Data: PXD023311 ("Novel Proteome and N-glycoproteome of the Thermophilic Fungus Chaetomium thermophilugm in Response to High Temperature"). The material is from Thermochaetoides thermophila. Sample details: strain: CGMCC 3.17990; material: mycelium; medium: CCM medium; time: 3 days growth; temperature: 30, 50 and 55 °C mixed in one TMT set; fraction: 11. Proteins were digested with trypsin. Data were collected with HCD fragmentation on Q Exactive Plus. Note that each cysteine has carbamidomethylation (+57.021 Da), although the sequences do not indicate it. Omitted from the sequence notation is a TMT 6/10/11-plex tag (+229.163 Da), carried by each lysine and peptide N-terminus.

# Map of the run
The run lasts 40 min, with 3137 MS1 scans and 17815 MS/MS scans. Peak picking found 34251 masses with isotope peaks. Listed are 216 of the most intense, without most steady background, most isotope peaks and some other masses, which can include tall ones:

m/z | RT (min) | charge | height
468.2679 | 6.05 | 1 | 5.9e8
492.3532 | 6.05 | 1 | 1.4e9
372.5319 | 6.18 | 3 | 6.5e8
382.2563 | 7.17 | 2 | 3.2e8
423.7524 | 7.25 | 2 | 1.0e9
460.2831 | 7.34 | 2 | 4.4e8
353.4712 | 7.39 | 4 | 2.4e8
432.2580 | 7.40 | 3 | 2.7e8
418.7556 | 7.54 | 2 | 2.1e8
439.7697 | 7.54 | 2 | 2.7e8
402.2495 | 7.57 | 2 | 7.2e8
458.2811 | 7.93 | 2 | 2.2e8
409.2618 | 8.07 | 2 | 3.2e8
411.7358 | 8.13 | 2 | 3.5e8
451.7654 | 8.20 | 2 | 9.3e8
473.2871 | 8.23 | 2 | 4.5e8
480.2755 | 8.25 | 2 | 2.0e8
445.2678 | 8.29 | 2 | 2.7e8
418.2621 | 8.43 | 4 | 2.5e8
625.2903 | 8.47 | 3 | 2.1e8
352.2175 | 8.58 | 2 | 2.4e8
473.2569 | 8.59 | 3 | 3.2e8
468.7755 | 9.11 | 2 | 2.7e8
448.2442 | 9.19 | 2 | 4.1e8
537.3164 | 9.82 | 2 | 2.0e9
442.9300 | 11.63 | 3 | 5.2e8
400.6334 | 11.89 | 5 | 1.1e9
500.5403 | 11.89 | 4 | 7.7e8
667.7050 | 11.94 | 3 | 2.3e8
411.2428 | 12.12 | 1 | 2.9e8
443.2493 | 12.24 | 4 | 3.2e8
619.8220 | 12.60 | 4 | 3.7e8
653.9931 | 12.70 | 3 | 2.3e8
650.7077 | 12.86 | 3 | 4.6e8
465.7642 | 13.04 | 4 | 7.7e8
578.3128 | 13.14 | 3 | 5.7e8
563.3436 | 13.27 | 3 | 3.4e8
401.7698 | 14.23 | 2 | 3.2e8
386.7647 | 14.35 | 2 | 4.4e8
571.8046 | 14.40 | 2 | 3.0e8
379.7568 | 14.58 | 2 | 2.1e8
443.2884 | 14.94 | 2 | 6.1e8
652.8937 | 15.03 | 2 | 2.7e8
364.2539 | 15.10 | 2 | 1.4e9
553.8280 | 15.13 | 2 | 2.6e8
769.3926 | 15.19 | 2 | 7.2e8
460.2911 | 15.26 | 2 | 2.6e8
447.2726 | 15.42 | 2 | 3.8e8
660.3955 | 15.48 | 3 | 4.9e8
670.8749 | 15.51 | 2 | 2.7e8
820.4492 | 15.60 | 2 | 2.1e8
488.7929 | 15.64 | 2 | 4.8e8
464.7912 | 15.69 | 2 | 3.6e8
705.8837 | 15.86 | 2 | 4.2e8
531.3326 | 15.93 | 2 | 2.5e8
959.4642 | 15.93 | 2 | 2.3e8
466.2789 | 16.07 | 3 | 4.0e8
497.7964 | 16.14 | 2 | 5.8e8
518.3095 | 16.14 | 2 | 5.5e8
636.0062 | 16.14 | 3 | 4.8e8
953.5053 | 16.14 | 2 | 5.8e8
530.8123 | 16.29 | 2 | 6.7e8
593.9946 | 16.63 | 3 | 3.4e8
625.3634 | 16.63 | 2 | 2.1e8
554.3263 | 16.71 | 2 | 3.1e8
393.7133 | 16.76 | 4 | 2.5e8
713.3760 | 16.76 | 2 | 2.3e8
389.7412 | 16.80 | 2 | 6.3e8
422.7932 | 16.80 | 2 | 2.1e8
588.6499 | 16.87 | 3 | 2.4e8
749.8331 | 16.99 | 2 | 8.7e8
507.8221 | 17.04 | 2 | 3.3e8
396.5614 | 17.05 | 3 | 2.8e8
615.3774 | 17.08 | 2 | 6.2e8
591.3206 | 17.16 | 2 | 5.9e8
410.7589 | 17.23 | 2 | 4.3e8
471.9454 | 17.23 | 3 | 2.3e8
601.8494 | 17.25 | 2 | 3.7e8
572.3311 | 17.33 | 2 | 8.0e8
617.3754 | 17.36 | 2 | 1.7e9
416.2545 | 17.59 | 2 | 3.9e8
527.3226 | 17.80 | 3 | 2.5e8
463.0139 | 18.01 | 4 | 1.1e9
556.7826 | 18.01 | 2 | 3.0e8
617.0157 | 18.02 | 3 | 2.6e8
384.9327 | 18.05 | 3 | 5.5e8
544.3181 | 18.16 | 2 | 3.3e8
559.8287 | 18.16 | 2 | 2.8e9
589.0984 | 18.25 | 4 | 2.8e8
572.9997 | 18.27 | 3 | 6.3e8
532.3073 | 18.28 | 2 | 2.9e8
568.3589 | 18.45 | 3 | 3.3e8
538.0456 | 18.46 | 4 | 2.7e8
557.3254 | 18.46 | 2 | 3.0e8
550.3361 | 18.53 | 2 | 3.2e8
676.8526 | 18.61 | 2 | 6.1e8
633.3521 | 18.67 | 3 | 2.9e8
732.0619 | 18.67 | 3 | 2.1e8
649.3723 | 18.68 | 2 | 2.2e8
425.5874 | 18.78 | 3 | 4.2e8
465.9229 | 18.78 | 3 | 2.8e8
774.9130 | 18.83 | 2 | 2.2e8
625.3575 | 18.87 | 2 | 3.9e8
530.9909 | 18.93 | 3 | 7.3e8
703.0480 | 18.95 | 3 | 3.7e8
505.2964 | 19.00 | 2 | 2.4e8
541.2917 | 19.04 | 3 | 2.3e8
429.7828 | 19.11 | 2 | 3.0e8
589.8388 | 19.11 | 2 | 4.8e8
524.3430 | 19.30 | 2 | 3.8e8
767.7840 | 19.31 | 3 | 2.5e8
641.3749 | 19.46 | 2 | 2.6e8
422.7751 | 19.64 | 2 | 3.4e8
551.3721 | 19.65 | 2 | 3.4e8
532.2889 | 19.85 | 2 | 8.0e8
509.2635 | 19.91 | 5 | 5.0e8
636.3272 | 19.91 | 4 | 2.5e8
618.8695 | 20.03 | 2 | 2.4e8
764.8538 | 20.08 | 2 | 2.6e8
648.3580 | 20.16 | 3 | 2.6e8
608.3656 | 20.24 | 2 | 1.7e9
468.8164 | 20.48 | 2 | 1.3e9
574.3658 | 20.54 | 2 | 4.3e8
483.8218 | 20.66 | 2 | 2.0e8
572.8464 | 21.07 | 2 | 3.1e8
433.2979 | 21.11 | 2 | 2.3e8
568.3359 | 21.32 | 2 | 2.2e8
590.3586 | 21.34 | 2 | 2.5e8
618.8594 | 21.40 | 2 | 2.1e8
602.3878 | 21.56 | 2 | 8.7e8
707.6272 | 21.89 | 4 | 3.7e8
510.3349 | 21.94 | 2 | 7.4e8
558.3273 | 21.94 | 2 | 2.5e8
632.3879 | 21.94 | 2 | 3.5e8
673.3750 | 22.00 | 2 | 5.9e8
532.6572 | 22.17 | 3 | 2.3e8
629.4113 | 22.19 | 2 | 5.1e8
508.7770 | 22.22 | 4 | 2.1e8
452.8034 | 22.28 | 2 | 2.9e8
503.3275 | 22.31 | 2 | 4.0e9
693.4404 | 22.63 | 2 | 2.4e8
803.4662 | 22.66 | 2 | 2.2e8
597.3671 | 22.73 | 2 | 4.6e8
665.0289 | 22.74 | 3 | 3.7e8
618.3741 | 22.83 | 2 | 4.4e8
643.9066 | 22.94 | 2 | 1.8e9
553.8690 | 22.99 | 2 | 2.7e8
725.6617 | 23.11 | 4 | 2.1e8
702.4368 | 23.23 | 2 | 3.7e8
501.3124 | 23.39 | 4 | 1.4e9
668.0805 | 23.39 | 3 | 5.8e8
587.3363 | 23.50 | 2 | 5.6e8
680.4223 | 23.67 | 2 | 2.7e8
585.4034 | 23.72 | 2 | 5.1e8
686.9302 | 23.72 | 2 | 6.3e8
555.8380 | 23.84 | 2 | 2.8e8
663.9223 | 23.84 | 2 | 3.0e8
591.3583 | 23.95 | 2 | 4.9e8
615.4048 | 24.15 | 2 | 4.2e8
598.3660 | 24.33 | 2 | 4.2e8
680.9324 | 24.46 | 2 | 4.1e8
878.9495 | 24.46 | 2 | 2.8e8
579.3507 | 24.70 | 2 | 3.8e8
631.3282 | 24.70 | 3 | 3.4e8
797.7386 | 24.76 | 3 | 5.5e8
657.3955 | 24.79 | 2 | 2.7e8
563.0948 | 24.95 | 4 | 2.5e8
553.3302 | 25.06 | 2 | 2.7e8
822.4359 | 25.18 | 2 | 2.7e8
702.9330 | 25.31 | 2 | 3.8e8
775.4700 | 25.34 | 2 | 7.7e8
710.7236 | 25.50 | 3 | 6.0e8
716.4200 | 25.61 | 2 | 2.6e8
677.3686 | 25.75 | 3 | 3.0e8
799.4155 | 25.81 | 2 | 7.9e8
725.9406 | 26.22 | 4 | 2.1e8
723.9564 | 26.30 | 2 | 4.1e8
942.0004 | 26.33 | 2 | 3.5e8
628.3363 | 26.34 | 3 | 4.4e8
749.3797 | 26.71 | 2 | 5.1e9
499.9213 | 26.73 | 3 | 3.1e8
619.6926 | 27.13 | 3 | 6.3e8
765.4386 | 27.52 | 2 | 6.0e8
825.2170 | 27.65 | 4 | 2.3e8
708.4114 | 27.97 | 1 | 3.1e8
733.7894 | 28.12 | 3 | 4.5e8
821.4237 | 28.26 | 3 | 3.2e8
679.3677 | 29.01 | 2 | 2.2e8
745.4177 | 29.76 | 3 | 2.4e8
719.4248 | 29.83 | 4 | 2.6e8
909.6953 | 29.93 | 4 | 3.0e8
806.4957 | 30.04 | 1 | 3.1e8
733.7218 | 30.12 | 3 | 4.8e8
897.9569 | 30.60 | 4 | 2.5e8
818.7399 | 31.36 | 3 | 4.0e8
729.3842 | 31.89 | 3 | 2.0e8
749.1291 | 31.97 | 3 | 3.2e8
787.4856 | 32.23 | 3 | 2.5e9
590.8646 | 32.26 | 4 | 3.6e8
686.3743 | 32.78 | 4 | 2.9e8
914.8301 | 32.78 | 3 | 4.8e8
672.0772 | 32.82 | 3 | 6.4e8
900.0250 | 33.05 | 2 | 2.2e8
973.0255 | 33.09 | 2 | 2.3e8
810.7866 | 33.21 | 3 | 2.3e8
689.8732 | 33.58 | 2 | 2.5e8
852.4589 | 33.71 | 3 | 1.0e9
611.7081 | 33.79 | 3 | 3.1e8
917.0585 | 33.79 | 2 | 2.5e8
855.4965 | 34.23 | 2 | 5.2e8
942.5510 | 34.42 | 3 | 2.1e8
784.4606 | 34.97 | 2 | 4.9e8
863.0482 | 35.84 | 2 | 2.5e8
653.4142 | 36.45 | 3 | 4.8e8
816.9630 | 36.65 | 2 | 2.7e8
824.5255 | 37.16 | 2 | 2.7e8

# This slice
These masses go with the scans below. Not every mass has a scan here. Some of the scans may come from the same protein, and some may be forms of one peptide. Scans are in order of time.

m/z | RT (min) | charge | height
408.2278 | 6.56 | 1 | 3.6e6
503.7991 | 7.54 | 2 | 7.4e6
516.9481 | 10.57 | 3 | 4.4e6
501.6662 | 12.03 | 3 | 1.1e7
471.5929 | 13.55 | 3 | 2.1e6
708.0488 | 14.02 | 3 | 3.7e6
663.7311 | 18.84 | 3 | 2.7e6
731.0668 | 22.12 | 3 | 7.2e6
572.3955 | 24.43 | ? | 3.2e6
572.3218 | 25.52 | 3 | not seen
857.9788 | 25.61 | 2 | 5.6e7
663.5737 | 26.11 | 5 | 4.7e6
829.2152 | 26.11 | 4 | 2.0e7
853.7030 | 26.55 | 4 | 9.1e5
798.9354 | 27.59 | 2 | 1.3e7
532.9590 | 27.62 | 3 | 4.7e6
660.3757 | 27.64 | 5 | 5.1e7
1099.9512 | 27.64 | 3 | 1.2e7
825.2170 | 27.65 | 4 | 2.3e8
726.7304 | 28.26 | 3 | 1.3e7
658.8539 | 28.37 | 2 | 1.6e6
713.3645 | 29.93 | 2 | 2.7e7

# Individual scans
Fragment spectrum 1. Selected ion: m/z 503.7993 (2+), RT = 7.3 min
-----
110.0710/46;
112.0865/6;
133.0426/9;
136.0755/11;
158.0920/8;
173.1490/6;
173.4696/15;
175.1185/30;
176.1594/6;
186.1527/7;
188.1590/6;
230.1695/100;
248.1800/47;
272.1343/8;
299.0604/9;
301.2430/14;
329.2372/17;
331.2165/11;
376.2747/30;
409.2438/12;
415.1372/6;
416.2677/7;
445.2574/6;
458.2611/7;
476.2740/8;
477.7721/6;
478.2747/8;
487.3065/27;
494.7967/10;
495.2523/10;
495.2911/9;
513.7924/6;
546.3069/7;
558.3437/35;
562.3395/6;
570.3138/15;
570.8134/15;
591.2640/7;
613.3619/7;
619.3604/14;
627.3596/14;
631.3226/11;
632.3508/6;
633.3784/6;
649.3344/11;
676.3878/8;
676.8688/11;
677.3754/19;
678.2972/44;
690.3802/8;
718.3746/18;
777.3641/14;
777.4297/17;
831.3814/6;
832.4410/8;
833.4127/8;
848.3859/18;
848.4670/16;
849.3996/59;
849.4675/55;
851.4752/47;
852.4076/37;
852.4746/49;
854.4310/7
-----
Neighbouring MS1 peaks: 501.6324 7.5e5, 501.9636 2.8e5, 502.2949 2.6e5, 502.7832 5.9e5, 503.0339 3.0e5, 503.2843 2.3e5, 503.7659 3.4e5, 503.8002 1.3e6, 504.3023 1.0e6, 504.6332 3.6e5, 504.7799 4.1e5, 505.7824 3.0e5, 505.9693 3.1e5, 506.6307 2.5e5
Suggested sequence: unidentified
Part of the spectrum fits: VSAACNR/2 at m/z 503.77, with 175.1185 is y1 | 416.2677 is b2 | 487.3065 is b3 | 558.3437 is b4 | 591.2640 is y5 | 678.2972 is y6 | 718.3746 is b5

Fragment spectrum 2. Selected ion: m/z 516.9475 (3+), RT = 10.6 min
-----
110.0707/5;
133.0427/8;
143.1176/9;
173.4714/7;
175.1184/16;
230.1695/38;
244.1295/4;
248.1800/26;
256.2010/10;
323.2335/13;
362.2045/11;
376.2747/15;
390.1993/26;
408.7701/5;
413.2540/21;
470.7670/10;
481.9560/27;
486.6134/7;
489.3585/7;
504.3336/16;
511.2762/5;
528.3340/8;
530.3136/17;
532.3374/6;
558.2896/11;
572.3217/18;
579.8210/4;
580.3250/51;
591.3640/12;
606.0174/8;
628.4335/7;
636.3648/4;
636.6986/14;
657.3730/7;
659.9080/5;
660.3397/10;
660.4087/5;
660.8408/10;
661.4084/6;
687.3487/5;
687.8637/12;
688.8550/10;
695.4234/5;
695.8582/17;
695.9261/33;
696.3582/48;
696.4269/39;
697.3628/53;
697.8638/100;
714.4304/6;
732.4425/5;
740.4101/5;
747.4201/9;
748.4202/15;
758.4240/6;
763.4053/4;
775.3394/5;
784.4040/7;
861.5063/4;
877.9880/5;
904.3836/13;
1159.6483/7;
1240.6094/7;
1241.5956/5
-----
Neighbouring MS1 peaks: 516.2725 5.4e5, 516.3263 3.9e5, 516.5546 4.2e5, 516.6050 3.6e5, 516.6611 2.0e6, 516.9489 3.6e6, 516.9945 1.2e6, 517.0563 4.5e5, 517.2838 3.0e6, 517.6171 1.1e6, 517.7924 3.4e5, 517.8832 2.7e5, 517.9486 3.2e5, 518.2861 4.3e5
Suggested sequence: CPACGELKR
Probability correct: 95%
Source protein: Large ribosomal subunit protein bL32m (CTHT_0001710, G0RZ50, Chaetomium thermophilum)
Peak assignments: 175.1184 is y1 +R | 323.2335 is y3++ +LK | 1159.6483 is y8 | 580.3250 is y8++ | 390.1993 is b1 +C | 558.2896 is b3 +PA | 775.3394 is b5 +CG | 904.3836 is b6 +E | 687.8637 is b8++ +LK | 628.4335 is y3-NH3 | 362.2045 is a1 | 511.2762 is precursor-NH3+++ | 133.0427 is imm. C(cam) | 230.1695 is intact tag

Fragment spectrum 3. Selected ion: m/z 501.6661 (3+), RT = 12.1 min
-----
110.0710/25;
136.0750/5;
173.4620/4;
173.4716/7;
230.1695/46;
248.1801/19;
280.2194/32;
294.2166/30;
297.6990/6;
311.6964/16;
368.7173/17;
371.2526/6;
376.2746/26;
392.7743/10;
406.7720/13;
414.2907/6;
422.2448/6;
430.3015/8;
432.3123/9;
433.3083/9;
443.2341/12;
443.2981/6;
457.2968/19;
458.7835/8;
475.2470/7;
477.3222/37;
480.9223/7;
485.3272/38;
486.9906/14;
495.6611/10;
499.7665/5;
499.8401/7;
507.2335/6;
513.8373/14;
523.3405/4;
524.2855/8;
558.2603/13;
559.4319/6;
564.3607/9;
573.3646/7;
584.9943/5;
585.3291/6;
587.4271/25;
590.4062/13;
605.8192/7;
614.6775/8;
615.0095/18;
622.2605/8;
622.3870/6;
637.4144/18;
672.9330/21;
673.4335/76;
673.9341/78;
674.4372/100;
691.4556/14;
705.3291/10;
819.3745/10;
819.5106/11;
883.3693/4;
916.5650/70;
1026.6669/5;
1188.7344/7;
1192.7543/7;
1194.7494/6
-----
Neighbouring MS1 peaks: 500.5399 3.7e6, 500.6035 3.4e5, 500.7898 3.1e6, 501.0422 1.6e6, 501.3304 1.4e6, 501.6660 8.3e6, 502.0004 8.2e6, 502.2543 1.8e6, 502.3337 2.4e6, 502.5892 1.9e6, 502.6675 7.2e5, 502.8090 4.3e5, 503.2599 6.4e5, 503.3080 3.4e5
Suggested sequence: KPGATITK
Probability correct: 99%
Source protein: Ribosomal protein/NADH dehydrogenase domain-containing protein (CTHT_0008640, G0S040, Chaetomium thermophilum)
Peak assignments: 376.2746 is y1 +K | 477.3222 is y2 +T | 590.4062 is y3 +I | 691.4556 is y4 +T | 819.5106 is y6 +GA | 916.5650 is y7 +P | 458.7835 is y7++ | 587.4271 is b1 +K | 294.2166 is b1++ | 371.2526 is b3++ +PG | 406.7720 is b4++ +A | 457.2968 is b5++ +T | 1026.6669 is b6 +I | 513.8373 is b6++ | 564.3607 is b7++ +T | 559.4319 is a1 | 495.6611 is precursor-H2O+++ | 230.1695 is intact tag

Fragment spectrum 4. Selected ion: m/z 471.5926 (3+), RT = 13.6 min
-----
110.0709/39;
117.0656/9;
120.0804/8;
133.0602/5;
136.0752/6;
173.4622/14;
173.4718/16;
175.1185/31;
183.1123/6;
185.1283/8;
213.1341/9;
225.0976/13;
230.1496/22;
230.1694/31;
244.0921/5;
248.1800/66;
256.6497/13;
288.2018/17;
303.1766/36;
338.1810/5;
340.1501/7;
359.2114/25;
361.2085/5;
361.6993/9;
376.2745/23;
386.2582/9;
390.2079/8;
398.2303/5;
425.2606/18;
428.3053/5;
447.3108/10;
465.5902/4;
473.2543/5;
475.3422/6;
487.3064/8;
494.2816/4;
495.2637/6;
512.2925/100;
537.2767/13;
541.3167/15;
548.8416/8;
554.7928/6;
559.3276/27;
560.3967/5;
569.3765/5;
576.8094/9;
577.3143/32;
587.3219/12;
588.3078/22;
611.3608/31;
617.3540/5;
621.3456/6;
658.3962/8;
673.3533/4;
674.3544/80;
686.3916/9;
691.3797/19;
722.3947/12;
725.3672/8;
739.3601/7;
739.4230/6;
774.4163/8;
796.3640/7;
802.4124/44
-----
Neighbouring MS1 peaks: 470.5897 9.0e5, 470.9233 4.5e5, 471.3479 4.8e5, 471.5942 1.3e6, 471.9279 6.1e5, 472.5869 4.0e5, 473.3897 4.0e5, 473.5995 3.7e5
Suggested sequence: ELSDQVSHIR
Probability correct: 99%
Source protein: Spindle assembly checkpoint component MAD1 (CTHT_0036630, G0S7K4, Chaetomium thermophilum)
Peak assignments: 175.1185 is y1 +R | 288.2018 is y2 +I | 425.2606 is y3 +H | 213.1341 is y3++ | 512.2925 is y4 +S | 256.6497 is y4++ | 611.3608 is y5 +V | 739.4230 is y6 +Q | 359.2114 is b1 +E | 559.3276 is b3 +LS | 674.3544 is b4 +D | 802.4124 is b5 +Q | 494.2816 is y4-H2O | 495.2637 is y4-NH3 | 722.3947 is y6-NH3 | 361.2085 is y6-H2O++ | 361.6993 is y6-NH3++ | 541.3167 is b3-H2O | 774.4163 is a5 | 465.5902 is precursor-H2O+++ | 225.0976 is internal-SH | 244.0921 is internal-DQ | 338.1810 is internal-SHI | 110.0709 is imm. H | 230.1694 is intact tag

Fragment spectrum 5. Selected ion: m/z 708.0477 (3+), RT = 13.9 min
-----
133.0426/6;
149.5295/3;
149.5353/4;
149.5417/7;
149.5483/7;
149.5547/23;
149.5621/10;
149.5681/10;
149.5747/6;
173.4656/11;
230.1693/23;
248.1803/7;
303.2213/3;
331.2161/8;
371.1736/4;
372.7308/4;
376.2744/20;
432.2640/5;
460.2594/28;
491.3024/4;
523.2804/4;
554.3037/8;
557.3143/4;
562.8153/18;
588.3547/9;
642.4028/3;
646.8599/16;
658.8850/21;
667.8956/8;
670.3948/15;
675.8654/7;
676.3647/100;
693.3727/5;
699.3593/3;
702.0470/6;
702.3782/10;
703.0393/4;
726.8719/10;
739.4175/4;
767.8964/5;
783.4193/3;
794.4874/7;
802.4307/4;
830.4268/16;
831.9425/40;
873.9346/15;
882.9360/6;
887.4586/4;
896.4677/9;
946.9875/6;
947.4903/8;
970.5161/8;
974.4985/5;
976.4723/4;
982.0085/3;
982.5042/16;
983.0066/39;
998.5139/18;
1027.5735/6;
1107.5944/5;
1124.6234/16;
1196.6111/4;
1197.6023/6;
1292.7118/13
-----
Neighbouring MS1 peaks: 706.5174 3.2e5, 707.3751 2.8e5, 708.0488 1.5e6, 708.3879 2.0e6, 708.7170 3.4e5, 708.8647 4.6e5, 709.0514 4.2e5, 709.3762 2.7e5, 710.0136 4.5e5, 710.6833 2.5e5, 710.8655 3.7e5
Suggested sequence: TEPLCPAPPGERPDK
Probability correct: 99%
Source protein: histone acetyltransferase (CTHT_0050310, G0SCV1, Chaetomium thermophilum)
Peak assignments: 376.2744 is y1 +K | 491.3024 is y2 +D | 588.3547 is y3 +P | 372.7308 is y4++ +R | 1027.5735 is y7 +PGE | 1124.6234 is y8 +P | 562.8153 is y8++ | 1292.7118 is y10 +PA | 646.8599 is y10++ | 726.8719 is y11++ +C | 783.4193 is y12++ +L | 831.9425 is y13++ +P | 896.4677 is y14++ +E | 331.2161 is b1 +T | 460.2594 is b2 +E | 557.3143 is b3 +P | 670.3948 is b4 +L | 830.4268 is b5 +C | 998.5139 is b7 +PA | 767.8964 is b12++ | 873.9346 is b14++ +PD | 1107.5944 is y8-NH3 | 554.3037 is y8-NH3++ | 887.4586 is y14-H2O++ | 303.2213 is a1 | 432.2640 is a2 | 642.4028 is a4 | 802.4307 is a5 | 970.5161 is a7 | 702.0470 is precursor-H2O+++ | 702.3782 is precursor-NH3+++ | 371.1736 is internal-PLC | 133.0426 is imm. C(cam) | 230.1693 is intact tag

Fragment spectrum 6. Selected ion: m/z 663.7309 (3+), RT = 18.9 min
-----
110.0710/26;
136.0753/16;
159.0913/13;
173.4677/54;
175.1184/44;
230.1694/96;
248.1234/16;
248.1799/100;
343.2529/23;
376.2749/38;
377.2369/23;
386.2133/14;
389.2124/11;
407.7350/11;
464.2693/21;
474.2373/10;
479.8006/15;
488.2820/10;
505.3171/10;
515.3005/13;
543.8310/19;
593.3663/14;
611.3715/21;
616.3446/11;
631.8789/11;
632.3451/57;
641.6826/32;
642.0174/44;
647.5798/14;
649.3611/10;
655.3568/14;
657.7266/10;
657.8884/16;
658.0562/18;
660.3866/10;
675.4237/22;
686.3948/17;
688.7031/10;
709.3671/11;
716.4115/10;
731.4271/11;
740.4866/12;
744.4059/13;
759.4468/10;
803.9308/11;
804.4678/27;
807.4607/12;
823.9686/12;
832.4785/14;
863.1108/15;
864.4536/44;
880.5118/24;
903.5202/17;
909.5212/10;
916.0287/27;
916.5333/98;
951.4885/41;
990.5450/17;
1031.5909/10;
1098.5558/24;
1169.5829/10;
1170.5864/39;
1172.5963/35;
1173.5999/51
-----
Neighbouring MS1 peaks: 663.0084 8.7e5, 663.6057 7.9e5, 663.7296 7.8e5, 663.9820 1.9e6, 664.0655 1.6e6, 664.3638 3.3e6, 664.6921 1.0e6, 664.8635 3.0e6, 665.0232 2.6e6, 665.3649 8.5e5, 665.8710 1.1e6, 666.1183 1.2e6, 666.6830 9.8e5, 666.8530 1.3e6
Suggested sequence: LEKEQVEGLEK
Probability correct: 99%
Source protein: Kinetochore-associated protein MTW1 (CTHT_0069930, G0SHG4, Chaetomium thermophilum)
Peak assignments: 376.2749 is y1 +K | 505.3171 is y2 +E | 675.4237 is y4 +GL | 804.4678 is y5 +E | 1031.5909 is y7 +QV | 759.4468 is y9++ +KE | 823.9686 is y10++ +E | 343.2529 is b1 +L | 479.8006 is b4++ +EKE | 543.8310 is b5++ +Q | 593.3663 is b6++ +V | 657.8884 is b7++ +E | 686.3948 is b8++ +G | 807.4607 is b10++ +LE | 657.7266 is precursor-H2O+++ | 658.0562 is precursor-NH3+++ | 230.1694 is intact tag
Likely also present: FSPVATASYR/2 at m/z 664.36, with 175.1184 is y1 | 464.2693 is b2 | 660.3866 is b4 | 731.4271 is b5 | 832.4785 is b6 | 864.4536 is y8 | 951.4885 is y9 | 990.5450 is b8

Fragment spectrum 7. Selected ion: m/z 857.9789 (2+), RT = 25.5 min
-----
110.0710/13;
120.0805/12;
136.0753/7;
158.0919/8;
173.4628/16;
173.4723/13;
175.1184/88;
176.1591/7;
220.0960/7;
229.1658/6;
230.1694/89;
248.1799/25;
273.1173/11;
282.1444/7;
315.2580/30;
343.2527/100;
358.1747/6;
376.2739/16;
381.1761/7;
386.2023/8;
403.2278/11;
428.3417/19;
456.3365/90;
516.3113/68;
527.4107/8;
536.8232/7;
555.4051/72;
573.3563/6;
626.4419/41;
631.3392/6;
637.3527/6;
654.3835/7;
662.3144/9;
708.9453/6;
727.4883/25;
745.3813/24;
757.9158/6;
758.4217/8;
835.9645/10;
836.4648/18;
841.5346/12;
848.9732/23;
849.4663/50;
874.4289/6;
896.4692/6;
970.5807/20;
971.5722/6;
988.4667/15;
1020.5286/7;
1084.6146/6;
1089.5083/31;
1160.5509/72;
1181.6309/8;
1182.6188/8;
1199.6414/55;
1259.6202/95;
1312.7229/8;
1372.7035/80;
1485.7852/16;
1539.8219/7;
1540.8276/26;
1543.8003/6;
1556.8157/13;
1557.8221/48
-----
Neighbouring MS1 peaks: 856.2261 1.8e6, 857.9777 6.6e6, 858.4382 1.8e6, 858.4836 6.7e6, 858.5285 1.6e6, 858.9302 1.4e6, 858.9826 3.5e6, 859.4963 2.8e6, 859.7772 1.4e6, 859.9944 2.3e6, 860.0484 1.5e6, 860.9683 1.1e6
Suggested sequence: LIVATNENDILDR
Probability correct: 99%
Source protein: Threonine synthase (CTHT_0002020, G0RZ80, Chaetomium thermophilum)
Peak assignments: 175.1184 is y1 +R | 403.2278 is y3 +LD | 516.3113 is y4 +I | 631.3392 is y5 +D | 745.3813 is y6 +N | 874.4289 is y7 +E | 988.4667 is y8 +N | 1089.5083 is y9 +T | 1160.5509 is y10 +A | 1259.6202 is y11 +V | 1372.7035 is y12 +I | 343.2527 is b1 +L | 456.3365 is b2 +I | 555.4051 is b3 +V | 626.4419 is b4 +A | 727.4883 is b5 +T | 841.5346 is b6 +N | 970.5807 is b7 +E | 1084.6146 is b8 +N | 1199.6414 is b9 +D | 1312.7229 is b10 +I | 1540.8276 is b12 +LD | 158.0919 is y1-NH3 | 273.1173 is y2-NH3 | 386.2023 is y3-NH3 | 1181.6309 is b9-H2O | 1182.6188 is b9-NH3 | 315.2580 is a1 | 428.3417 is a2 | 527.4107 is a3 | 848.9732 is precursor-H2O++ | 849.4663 is precursor-NH3++ | 230.1694 is intact tag

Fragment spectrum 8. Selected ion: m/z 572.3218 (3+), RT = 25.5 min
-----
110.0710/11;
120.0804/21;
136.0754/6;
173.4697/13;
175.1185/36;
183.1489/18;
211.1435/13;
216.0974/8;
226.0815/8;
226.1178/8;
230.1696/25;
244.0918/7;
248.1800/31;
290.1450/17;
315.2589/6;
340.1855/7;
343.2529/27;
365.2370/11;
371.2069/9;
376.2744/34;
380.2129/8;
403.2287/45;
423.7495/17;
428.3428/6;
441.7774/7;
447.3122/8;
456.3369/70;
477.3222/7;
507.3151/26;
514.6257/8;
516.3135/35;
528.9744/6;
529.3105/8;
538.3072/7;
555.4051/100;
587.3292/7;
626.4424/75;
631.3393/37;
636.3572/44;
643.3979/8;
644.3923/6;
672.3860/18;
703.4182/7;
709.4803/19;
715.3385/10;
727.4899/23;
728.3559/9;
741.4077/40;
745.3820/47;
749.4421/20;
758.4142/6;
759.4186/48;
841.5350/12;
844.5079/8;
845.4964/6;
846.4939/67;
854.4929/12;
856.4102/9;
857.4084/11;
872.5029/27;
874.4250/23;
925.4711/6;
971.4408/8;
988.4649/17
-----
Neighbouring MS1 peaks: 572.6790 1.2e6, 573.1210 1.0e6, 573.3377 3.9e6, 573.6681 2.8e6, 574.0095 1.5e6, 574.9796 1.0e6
The same neutral mass as scan 7, in a different charge state and at about the same time. Shared peaks include scan 7's b6, y1, y3, y4, y5, y6, y7 and y8.
Suggested sequence: LIVATNENDILDR
Probability correct: 99%
Source protein: Threonine synthase (CTHT_0002020, G0RZ80, Chaetomium thermophilum)
Peak assignments: 175.1185 is y1 +R | 290.1450 is y2 +D | 403.2287 is y3 +L | 516.3135 is y4 +I | 631.3393 is y5 +D | 745.3820 is y6 +N | 874.4250 is y7 +E | 988.4649 is y8 +N | 343.2529 is b1 +L | 456.3369 is b2 +I | 555.4051 is b3 +V | 626.4424 is b4 +A | 727.4899 is b5 +T | 841.5350 is b6 +N | 728.3559 is y6-NH3 | 856.4102 is y7-H2O | 971.4408 is y8-NH3 | 709.4803 is b5-H2O | 315.2589 is a1 | 428.3428 is a2 | 216.0974 is internal-TN | 226.0815 is internal-NE-H2O | 244.0918 is internal-NE | 230.1696 is intact tag

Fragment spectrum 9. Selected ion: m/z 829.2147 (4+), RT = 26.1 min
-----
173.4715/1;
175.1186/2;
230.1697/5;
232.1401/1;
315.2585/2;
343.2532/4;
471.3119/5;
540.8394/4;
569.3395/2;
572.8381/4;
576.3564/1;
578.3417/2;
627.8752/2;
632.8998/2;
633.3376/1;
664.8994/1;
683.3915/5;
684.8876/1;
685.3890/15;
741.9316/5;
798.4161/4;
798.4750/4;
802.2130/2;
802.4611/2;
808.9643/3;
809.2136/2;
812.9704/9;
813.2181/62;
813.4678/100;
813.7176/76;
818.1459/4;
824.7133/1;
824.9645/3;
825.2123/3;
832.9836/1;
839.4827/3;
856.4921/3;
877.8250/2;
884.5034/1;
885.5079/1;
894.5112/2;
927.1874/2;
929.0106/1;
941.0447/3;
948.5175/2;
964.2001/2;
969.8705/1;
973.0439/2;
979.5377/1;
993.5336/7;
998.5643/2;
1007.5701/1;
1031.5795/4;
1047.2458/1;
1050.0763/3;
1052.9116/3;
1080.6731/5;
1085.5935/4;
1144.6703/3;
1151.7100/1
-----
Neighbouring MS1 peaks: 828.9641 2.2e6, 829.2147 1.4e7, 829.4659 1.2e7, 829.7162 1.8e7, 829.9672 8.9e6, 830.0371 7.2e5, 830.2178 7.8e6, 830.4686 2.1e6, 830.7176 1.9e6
Suggested sequence: IQPDDKVDILCTELAPGKPITM[+15.9949]R
Probability correct: 99%
Source protein: Aconitate hydratase, mitochondrial (CTHT_0048840, G0SB45, Chaetomium thermophilum)
Peak assignments: 175.1186 is y1 +R | 633.3376 is y5 | 1144.6703 is y8 +PGK | 572.8381 is y8++ | 664.8994 is y10++ +LA | 973.0439 is y15++ | 839.4827 is y18+++ +KVD | 877.8250 is y19+++ +D | 948.5175 is y21+++ +PD | 343.2532 is b1 +I | 471.3119 is b2 +Q | 683.3915 is b4 +PD | 798.4161 is b5 +D | 578.3417 is b6++ +K | 627.8752 is b7++ +V | 685.3890 is b8++ +D | 741.9316 is b9++ +I | 798.4750 is b10++ +L | 929.0106 is b12++ +CT | 993.5336 is b13++ +E | 1050.0763 is b14++ +L | 1085.5935 is b15++ +A | 894.5112 is b18+++ +PGK | 1047.2458 is b22+++ | 1080.6731 is y8-CH4SO | 540.8394 is y8-CH4SO++ | 1151.7100 is y9-CH4SO | 632.8998 is y10-CH4SO++ | 941.0447 is y15-CH4SO++ | 569.3395 is b6-H2O++ | 315.2585 is a1 | 813.2181 is precursor-CH4SO++++ | 824.7133 is precursor-H2O++++ | 824.9645 is precursor-NH3++++ | 230.1697 is intact tag | 813.4678 is precursor-CH4SO++++ M+1 | 813.7176 is precursor-CH4SO++++ M+2 | 825.2123 is precursor-NH3++++ M+1

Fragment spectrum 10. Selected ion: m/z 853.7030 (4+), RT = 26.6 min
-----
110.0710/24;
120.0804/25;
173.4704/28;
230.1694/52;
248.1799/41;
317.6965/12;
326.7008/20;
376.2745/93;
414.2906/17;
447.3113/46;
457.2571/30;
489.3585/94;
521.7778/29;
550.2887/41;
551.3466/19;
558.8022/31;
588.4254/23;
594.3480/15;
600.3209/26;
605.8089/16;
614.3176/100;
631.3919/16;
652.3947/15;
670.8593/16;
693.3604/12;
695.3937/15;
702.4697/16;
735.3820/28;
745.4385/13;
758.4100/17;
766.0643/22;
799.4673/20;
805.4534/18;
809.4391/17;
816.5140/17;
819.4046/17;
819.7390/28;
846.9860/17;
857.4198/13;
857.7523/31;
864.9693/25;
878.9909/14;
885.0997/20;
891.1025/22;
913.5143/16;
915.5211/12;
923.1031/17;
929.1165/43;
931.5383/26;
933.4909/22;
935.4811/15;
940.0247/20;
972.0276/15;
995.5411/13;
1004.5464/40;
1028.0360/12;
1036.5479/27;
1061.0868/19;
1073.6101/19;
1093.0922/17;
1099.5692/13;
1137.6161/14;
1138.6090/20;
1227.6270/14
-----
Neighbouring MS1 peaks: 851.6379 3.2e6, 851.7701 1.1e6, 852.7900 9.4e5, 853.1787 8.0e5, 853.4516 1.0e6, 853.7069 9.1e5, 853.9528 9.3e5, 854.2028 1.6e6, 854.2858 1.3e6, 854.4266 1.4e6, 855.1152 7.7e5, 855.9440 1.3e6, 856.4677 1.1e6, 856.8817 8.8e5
Suggested sequence: LAHTFNEGQIEWFKN[+0.9840]GSALNTM[+15.9949]AK
Probability correct: 95%
Source protein: Aconitate hydratase, mitochondrial (CTHT_0048840, G0SB45, Chaetomium thermophilum)
Peak assignments: 376.2745 is y1 +K | 447.3113 is y2 +A | 594.3480 is y3 +M[+15.9949] | 695.3937 is y4 +T | 809.4391 is y5 +N | 1137.6161 is y9 | 805.4534 is y11++ +KN[+0.9840] | 878.9909 is y12++ +F | 972.0276 is y13++ +W | 1036.5479 is y14++ +E | 1093.0922 is y15++ +I | 414.2906 is b2 +LA | 551.3466 is b3 +H | 652.3947 is b4 +T | 326.7008 is b4++ | 799.4673 is b5 +F | 913.5143 is b6 +N | 457.2571 is b6++ | 521.7778 is b7++ +E | 1099.5692 is b8 +G | 550.2887 is b8++ | 1227.6270 is b9 +Q | 614.3176 is b9++ | 670.8593 is b10++ +I | 735.3820 is b11++ +E | 631.3919 is y4-CH4SO | 745.4385 is y5-CH4SO | 1073.6101 is y9-CH4SO | 846.9860 is y12-CH4SO++ | 940.0247 is y13-CH4SO++ | 1004.5464 is y14-CH4SO++ | 1028.0360 is y14-NH3++ | 1061.0868 is y15-CH4SO++ | 317.6965 is b4-H2O++ | 605.8089 is b9-NH3++ | 819.4046 is b12-H2O++ | 110.0710 is imm. H | 120.0804 is imm. F | 230.1694 is intact tag

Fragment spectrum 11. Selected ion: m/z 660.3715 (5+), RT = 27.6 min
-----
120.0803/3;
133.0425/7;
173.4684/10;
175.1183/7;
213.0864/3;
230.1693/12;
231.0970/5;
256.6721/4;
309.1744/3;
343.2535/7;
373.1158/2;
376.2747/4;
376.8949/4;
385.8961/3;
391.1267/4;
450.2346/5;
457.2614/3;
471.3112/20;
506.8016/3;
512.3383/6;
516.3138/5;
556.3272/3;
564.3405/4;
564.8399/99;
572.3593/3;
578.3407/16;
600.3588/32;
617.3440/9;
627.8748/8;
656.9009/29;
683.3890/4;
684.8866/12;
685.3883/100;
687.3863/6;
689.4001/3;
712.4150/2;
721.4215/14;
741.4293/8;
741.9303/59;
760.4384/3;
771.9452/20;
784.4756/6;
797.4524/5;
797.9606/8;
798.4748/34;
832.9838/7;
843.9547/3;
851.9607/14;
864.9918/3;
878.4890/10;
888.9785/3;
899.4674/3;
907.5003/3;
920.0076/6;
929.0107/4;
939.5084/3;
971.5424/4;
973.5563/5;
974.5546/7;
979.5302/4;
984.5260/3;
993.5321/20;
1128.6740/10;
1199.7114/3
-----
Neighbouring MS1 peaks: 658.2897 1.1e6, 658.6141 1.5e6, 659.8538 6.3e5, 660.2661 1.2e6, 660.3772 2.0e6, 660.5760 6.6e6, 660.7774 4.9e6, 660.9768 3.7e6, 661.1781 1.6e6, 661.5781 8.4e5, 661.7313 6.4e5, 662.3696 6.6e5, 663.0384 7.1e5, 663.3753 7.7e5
Against scan 9, the neutral mass is about 16.01 Da lighter. Recurring here: scan 9's b6++, b7++, b8++, b9++, b10++, b12++, b13++ and y1. Shifted by that mass, divided by the ion's charge: that scan's y5 to 617.3440, y8 to 1128.6740, y8++ to 564.8399, y10++ to 656.9009.
Suggested sequence: IQPDDKVDILCTELAPGKPITMR
Probability correct: 99%
Source protein: Aconitate hydratase, mitochondrial (CTHT_0048840, G0SB45, Chaetomium thermophilum)
Peak assignments: 175.1183 is y1 +R | 617.3440 is y5 | 309.1744 is y5++ | 516.3138 is y7++ +GK | 1128.6740 is y8 +P | 564.8399 is y8++ | 376.8949 is y8+++ | 1199.7114 is y9 +A | 600.3588 is y9++ | 656.9009 is y10++ +L | 721.4215 is y11++ +E | 771.9452 is y12++ +T | 851.9607 is y13++ +C | 343.2535 is b1 +I | 471.3112 is b2 +Q | 683.3890 is b4 +PD | 578.3407 is b6++ +DK | 627.8748 is b7++ +V | 685.3883 is b8++ +D | 741.9303 is b9++ +I | 798.4748 is b10++ +L | 878.4890 is b11++ +C | 929.0107 is b12++ +T | 993.5321 is b13++ +E | 556.3272 is y8-NH3++ | 712.4150 is y11-H2O++ | 920.0076 is b12-H2O++ | 984.5260 is b13-H2O++ | 213.0864 is internal-PD | 231.0970 is internal-TE | 373.1158 is internal-CTE-H2O | 391.1267 is internal-CTE | 512.3383 is internal-PGK | 572.3593 is internal-DKV | 687.3863 is internal-DDKV | 899.4674 is internal-PDDKVD | 133.0425 is imm. C(cam) | 230.1693 is intact tag

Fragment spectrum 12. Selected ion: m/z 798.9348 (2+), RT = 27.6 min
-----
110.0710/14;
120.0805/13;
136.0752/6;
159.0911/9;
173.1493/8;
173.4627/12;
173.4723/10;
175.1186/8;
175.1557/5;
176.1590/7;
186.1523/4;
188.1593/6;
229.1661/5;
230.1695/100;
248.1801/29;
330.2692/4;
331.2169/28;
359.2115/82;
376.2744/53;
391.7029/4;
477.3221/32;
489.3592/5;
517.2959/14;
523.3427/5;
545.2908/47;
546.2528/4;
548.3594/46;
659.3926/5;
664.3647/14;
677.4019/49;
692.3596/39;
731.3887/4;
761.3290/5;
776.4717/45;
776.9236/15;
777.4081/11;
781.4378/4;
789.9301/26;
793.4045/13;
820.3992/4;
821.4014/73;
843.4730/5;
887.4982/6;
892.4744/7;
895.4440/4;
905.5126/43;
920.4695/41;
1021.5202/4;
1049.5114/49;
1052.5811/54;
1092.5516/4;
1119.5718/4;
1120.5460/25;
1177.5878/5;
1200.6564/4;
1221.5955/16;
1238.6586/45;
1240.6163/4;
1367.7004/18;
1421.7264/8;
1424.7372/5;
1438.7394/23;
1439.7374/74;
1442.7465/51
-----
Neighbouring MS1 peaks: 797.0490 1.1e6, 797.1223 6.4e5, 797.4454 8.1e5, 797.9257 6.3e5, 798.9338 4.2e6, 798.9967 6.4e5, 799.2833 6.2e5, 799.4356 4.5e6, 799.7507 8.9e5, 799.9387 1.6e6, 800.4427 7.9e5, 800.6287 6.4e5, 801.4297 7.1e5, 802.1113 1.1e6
Suggested sequence: EWFEVEATK
Probability correct: 99%
Source protein: Bacteriophage T5 Orf172 DNA-binding domain-containing protein (CTHT_0068700, G0SH50, Chaetomium thermophilum)
Peak assignments: 376.2744 is y1 +K | 477.3221 is y2 +T | 548.3594 is y3 +A | 677.4019 is y4 +E | 776.4717 is y5 +V | 905.5126 is y6 +E | 1052.5811 is y7 +F | 1238.6586 is y8 +W | 359.2115 is b1 +E | 545.2908 is b2 +W | 692.3596 is b3 +F | 821.4014 is b4 +E | 920.4695 is b5 +V | 1049.5114 is b6 +E | 1120.5460 is b7 +A | 1221.5955 is b8 +T | 659.3926 is y4-H2O | 887.4982 is y6-H2O | 331.2169 is a1 | 517.2959 is a2 | 664.3647 is a3 | 793.4045 is a4 | 892.4744 is a5 | 1021.5202 is a6 | 1092.5516 is a7 | 789.9301 is precursor-H2O++ | 120.0805 is imm. F | 159.0911 is imm. W | 230.1695 is intact tag

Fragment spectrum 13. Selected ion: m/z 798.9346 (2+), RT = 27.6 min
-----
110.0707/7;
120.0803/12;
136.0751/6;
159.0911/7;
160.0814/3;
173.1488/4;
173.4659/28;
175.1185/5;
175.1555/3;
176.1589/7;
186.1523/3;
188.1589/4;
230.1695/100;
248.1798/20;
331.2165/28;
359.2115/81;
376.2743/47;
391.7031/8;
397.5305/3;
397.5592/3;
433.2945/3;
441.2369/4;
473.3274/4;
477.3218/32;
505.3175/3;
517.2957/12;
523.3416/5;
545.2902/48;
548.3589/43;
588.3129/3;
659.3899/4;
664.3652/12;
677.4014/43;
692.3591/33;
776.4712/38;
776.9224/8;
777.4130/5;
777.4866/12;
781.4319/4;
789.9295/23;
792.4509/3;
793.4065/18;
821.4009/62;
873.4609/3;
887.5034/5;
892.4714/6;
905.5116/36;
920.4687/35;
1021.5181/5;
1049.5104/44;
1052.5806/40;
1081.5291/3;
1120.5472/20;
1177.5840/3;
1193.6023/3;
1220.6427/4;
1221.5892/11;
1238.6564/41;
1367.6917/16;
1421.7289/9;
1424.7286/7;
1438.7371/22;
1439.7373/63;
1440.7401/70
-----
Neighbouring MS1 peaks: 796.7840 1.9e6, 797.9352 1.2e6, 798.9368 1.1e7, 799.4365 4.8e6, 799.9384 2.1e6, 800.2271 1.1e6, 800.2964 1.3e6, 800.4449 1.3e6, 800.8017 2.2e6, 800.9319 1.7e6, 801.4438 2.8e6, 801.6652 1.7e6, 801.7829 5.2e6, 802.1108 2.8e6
Same precursor as scan 12 and at about the same time. Recurring here: scan 12's y1, y2, y3, y4, y5, y6, y7 and y8.
Suggested sequence: EWFEVEATK
Probability correct: 99%
Source protein: Bacteriophage T5 Orf172 DNA-binding domain-containing protein (CTHT_0068700, G0SH50, Chaetomium thermophilum)
Peak assignments: 376.2743 is y1 +K | 477.3218 is y2 +T | 548.3589 is y3 +A | 677.4014 is y4 +E | 776.4712 is y5 +V | 905.5116 is y6 +E | 1052.5806 is y7 +F | 1238.6564 is y8 +W | 359.2115 is b1 +E | 545.2902 is b2 +W | 692.3591 is b3 +F | 821.4009 is b4 +E | 920.4687 is b5 +V | 1049.5104 is b6 +E | 1120.5472 is b7 +A | 1221.5892 is b8 +T | 659.3899 is y4-H2O | 887.5034 is y6-H2O | 1220.6427 is y8-H2O | 331.2165 is a1 | 517.2957 is a2 | 664.3652 is a3 | 793.4065 is a4 | 892.4714 is a5 | 1021.5181 is a6 | 1193.6023 is a8 | 789.9295 is precursor-H2O++ | 120.0803 is imm. F | 159.0911 is imm. W | 230.1695 is intact tag

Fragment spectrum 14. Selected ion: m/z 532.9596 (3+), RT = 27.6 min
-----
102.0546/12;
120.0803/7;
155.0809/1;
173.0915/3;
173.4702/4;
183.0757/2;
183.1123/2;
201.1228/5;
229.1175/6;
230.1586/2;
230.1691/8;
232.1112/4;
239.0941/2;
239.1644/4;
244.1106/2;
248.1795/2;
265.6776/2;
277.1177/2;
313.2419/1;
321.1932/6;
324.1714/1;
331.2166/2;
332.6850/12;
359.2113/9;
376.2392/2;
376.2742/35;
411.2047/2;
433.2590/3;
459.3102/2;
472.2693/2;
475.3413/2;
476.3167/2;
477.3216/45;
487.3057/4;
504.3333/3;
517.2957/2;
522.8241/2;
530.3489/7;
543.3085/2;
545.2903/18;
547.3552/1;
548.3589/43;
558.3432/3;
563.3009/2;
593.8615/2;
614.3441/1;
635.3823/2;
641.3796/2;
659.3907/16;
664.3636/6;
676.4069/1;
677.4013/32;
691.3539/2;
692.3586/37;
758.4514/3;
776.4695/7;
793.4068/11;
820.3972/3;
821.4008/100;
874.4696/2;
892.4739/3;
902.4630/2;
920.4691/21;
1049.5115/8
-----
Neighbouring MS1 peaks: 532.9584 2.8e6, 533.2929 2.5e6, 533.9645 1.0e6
The same neutral mass as scan 12, in a different charge state and at about the same time. Recurring here: that scan's b4, b5, b6, y1, y2, y3, y4 and y5.
Suggested sequence: EWFEVEATK
Probability correct: 99%
Source protein: Bacteriophage T5 Orf172 DNA-binding domain-containing protein (CTHT_0068700, G0SH50, Chaetomium thermophilum)
Peak assignments: 376.2742 is y1 +K | 477.3216 is y2 +T | 239.1644 is y2++ | 548.3589 is y3 +A | 677.4013 is y4 +E | 776.4695 is y5 +V | 359.2113 is b1 +E | 545.2903 is b2 +W | 692.3586 is b3 +F | 821.4008 is b4 +E | 920.4691 is b5 +V | 1049.5115 is b6 +E | 459.3102 is y2-H2O | 230.1586 is y2-H2O++ | 530.3489 is y3-H2O | 265.6776 is y3-H2O++ | 659.3907 is y4-H2O | 758.4514 is y5-H2O | 902.4630 is b5-H2O | 331.2166 is a1 | 517.2957 is a2 | 664.3636 is a3 | 793.4068 is a4 | 892.4739 is a5 | 155.0809 is internal-AT-H2O | 173.0915 is internal-AT | 201.1228 is internal-EV-CO | 229.1175 is internal-EV | 277.1177 is internal-FE | 102.0546 is imm. E | 120.0803 is imm. F | 230.1691 is intact tag

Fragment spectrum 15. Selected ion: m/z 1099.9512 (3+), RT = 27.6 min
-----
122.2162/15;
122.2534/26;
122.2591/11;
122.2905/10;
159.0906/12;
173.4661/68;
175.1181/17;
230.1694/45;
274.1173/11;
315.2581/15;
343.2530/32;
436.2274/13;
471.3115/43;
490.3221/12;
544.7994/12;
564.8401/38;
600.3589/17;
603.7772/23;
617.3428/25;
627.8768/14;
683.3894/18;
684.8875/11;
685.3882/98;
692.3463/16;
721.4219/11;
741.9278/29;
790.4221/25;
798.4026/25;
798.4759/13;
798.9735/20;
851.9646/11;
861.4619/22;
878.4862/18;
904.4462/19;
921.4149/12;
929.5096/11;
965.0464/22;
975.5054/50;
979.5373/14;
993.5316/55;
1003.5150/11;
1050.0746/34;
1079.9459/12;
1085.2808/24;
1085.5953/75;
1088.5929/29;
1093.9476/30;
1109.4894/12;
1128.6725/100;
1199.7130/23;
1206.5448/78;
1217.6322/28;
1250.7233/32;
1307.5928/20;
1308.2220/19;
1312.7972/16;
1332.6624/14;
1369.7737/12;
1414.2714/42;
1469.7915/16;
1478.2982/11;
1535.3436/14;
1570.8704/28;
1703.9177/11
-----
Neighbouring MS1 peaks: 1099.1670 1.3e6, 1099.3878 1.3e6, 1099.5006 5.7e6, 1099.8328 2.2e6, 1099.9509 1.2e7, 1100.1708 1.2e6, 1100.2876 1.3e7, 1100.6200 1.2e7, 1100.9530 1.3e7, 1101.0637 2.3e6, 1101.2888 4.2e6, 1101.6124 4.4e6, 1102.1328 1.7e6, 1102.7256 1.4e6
The same neutral mass as scan 11, in a different charge state and at about the same time. The peaks in common include scan 11's y1, y5, y8, y8++, y9, y9++, y11++ and y13++.
Suggested sequence: IQPDDKVDILCTELAPGKPITMR
Probability correct: 99%
Source protein: Aconitate hydratase, mitochondrial (CTHT_0048840, G0SB45, Chaetomium thermophilum)
Peak assignments: 175.1181 is y1 +R | 617.3428 is y5 | 1128.6725 is y8 +PGK | 564.8401 is y8++ | 1199.7130 is y9 +A | 600.3589 is y9++ | 1312.7972 is y10 +L | 721.4219 is y11++ +E | 851.9646 is y13++ +CT | 965.0464 is y15++ +IL | 1250.7233 is y18++ +KVD | 1308.2220 is y19++ +D | 1414.2714 is y21++ +PD | 1478.2982 is y22++ +Q | 343.2530 is b1 +I | 471.3115 is b2 +Q | 683.3894 is b4 +PD | 627.8768 is b7++ +DKV | 1369.7737 is b8 +D | 685.3882 is b8++ | 741.9278 is b9++ +I | 798.4759 is b10++ +L | 878.4862 is b11++ +C | 993.5316 is b13++ +TE | 1050.0746 is b14++ +L | 1085.5953 is b15++ +A | 1469.7915 is y22-NH3++ | 315.2581 is a1 | 1093.9476 is precursor-H2O+++ | 230.1694 is intact tag | 798.9735 is b10++ M+1

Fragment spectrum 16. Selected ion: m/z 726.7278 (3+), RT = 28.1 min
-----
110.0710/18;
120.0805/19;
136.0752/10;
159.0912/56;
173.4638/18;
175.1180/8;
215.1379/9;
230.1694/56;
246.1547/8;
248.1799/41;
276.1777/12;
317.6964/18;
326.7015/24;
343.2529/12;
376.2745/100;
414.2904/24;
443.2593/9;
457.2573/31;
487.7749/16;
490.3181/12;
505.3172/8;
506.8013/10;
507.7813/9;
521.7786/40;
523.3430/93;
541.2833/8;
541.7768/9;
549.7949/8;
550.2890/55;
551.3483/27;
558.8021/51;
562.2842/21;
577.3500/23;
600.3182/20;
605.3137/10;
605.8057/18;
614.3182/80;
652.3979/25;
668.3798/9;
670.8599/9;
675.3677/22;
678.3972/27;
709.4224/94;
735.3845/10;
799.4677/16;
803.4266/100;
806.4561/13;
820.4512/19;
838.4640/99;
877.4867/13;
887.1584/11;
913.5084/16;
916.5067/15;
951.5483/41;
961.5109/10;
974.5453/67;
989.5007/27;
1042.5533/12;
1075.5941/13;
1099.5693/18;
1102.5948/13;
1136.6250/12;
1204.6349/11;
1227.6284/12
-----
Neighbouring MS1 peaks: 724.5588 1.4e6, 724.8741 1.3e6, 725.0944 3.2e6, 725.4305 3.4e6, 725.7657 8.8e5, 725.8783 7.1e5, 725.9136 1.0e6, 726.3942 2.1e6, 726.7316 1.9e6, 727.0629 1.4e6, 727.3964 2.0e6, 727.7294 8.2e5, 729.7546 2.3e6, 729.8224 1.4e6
Relative to scan 10, this peptide measures about 1233.62 Da lighter. Shared peaks include that scan's b7++, b8, b8++, b9, b9++, b10++, b11++ and y1.
Suggested sequence: LAHTFNEGQIEWFK
Probability correct: 99%
Source protein: Aconitate hydratase, mitochondrial (CTHT_0048840, G0SB45, Chaetomium thermophilum)
Peak assignments: 376.2745 is y1 +K | 523.3430 is y2 +F | 709.4224 is y3 +W | 838.4640 is y4 +E | 951.5483 is y5 +I | 1136.6250 is y7 +GQ | 343.2529 is b1 +L | 414.2904 is b2 +A | 551.3483 is b3 +H | 276.1777 is b3++ | 652.3979 is b4 +T | 326.7015 is b4++ | 799.4677 is b5 +F | 913.5084 is b6 +N | 457.2573 is b6++ | 1042.5533 is b7 +E | 521.7786 is b7++ | 1099.5693 is b8 +G | 550.2890 is b8++ | 1227.6284 is b9 +Q | 614.3182 is b9++ | 670.8599 is b10++ +I | 735.3845 is b11++ +E | 820.4512 is y4-H2O | 317.6964 is b4-H2O++ | 541.2833 is b8-H2O++ | 541.7768 is b8-NH3++ | 605.3137 is b9-H2O++ | 605.8057 is b9-NH3++ | 110.0710 is imm. H | 120.0805 is imm. F | 159.0912 is imm. W | 230.1694 is intact tag
Likely also present: CTALQWLTPAQTSNK/3 at m/z 726.40, with 490.3181 is y2 | 562.2842 is b3 | 577.3500 is y3 | 675.3677 is b4 | 678.3972 is y4 | 803.4266 is b5 | 806.4561 is y5 | 877.4867 is y6 | 974.5453 is y7 | 989.5007 is b6 | 1075.5941 is y8 | 1102.5948 is b7

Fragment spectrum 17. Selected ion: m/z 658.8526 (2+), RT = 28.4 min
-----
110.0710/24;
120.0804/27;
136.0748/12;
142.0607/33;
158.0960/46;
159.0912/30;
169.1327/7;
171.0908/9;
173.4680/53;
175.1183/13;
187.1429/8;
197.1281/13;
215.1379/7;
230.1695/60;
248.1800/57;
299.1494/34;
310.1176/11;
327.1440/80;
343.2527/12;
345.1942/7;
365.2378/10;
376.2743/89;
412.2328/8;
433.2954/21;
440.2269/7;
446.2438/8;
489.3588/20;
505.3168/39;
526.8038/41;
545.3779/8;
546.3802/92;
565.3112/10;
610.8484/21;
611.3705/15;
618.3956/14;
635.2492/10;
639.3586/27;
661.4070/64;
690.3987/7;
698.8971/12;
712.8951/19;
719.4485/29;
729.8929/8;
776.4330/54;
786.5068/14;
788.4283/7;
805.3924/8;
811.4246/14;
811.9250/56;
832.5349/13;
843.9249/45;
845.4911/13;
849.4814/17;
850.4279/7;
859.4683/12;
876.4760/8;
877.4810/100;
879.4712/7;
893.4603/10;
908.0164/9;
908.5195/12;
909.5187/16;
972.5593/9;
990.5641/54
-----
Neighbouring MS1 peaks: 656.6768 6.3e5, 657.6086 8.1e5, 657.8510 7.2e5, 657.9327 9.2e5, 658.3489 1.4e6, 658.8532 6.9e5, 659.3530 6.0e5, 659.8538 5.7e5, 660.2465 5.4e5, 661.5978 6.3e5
Suggested sequence: no peptide assigned

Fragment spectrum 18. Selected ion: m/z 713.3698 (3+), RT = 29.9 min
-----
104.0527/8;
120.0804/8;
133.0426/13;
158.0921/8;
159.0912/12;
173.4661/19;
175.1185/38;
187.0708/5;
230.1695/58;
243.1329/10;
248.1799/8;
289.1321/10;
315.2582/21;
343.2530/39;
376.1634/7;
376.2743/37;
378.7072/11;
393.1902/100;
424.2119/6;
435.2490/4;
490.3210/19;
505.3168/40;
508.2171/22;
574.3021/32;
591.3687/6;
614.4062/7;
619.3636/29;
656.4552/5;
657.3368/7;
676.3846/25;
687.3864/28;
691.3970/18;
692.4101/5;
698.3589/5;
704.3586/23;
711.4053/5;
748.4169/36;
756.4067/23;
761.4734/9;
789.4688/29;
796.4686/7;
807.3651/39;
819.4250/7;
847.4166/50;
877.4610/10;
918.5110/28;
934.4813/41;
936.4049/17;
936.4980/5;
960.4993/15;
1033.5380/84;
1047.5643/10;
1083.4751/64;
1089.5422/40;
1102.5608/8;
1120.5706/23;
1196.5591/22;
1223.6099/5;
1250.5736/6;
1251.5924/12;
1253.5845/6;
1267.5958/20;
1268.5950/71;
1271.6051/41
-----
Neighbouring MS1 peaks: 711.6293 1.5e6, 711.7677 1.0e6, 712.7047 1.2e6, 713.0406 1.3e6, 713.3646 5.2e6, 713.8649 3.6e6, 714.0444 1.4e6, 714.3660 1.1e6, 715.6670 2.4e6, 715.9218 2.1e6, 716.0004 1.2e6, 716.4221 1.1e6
Suggested sequence: TAGDLCLEIGEGWEK as its M+2 isotope
Probability correct: 90%
Source protein: Ring finger-like protein (CTHT_0045280, G0S9C0, Chaetomium thermophilum)
Peak assignments: 376.2743 is y1 +K | 505.3168 is y2 +E | 691.3970 is y3 +W | 748.4169 is y4 +G | 877.4610 is y5 +E | 934.4813 is y6 +G | 1047.5643 is y7 +I | 574.3021 is b4 | 687.3864 is b5 +L | 847.4166 is b6 +C | 960.4993 is b7 +L | 1089.5422 is b8 +E | 819.4250 is a6 | 133.0426 is imm. C(cam) | 159.0912 is imm. W | 230.1695 is intact tag

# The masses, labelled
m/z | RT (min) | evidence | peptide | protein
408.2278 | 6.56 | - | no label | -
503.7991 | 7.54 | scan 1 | no label | -
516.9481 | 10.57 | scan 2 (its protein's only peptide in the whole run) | CPACGELKR | Large ribosomal subunit protein bL32m (G0RZ50) (rests on one peptide)
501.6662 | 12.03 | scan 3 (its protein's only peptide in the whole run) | KPGATITK | Ribosomal protein/NADH dehydrogenase domain-containing protein (G0S040) (rests on one peptide)
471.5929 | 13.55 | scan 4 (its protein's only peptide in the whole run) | ELSDQVSHIR | Spindle assembly checkpoint component MAD1 (G0S7K4) (rests on one peptide)
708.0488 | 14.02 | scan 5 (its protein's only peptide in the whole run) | TEPLCPAPPGERPDK | histone acetyltransferase (G0SCV1) (rests on one peptide)
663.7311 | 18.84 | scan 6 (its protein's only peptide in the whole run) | LEKEQVEGLEK | Kinetochore-associated protein MTW1 (G0SHG4) (rests on one peptide)
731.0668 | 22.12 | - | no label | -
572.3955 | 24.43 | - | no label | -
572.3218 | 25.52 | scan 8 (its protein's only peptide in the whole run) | LIVATNENDILDR | Threonine synthase (G0RZ80) (rests on one peptide)
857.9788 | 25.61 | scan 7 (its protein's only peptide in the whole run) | LIVATNENDILDR | Threonine synthase (G0RZ80) (rests on one peptide)
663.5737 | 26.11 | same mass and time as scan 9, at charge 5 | IQPDDKVDILCTELAPGKPITM[+15.9949]R | Aconitate hydratase, mitochondrial (G0SB45)
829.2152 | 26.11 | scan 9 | IQPDDKVDILCTELAPGKPITM[+15.9949]R | Aconitate hydratase, mitochondrial (G0SB45)
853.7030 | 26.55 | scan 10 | LAHTFNEGQIEWFKN[+0.9840]GSALNTM[+15.9949]AK | Aconitate hydratase, mitochondrial (G0SB45)
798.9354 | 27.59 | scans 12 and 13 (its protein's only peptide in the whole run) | EWFEVEATK | Bacteriophage T5 Orf172 DNA-binding domain-containing protein (G0SH50) (rests on one peptide)
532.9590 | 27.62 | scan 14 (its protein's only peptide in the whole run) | EWFEVEATK | Bacteriophage T5 Orf172 DNA-binding domain-containing protein (G0SH50) (rests on one peptide)
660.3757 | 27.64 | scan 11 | IQPDDKVDILCTELAPGKPITMR | Aconitate hydratase, mitochondrial (G0SB45)
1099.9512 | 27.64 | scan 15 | IQPDDKVDILCTELAPGKPITMR | Aconitate hydratase, mitochondrial (G0SB45)
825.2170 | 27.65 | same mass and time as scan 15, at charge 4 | IQPDDKVDILCTELAPGKPITMR | Aconitate hydratase, mitochondrial (G0SB45)
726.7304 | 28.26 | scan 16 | LAHTFNEGQIEWFK | Aconitate hydratase, mitochondrial (G0SB45)
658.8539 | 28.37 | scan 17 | no label | -
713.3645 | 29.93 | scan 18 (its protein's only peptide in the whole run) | TAGDLCLEIGEGWEK as its M+2 isotope | Ring finger-like protein (G0S9C0) (rests on one peptide)

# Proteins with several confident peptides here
- Scans 9, 10, 11, 15 and 16: 3 peptides of Aconitate hydratase, mitochondrial (CTHT_0048840, G0SB45, Chaetomium thermophilum). These scans cover residues 702-724 and 737-760 of its 764 residues.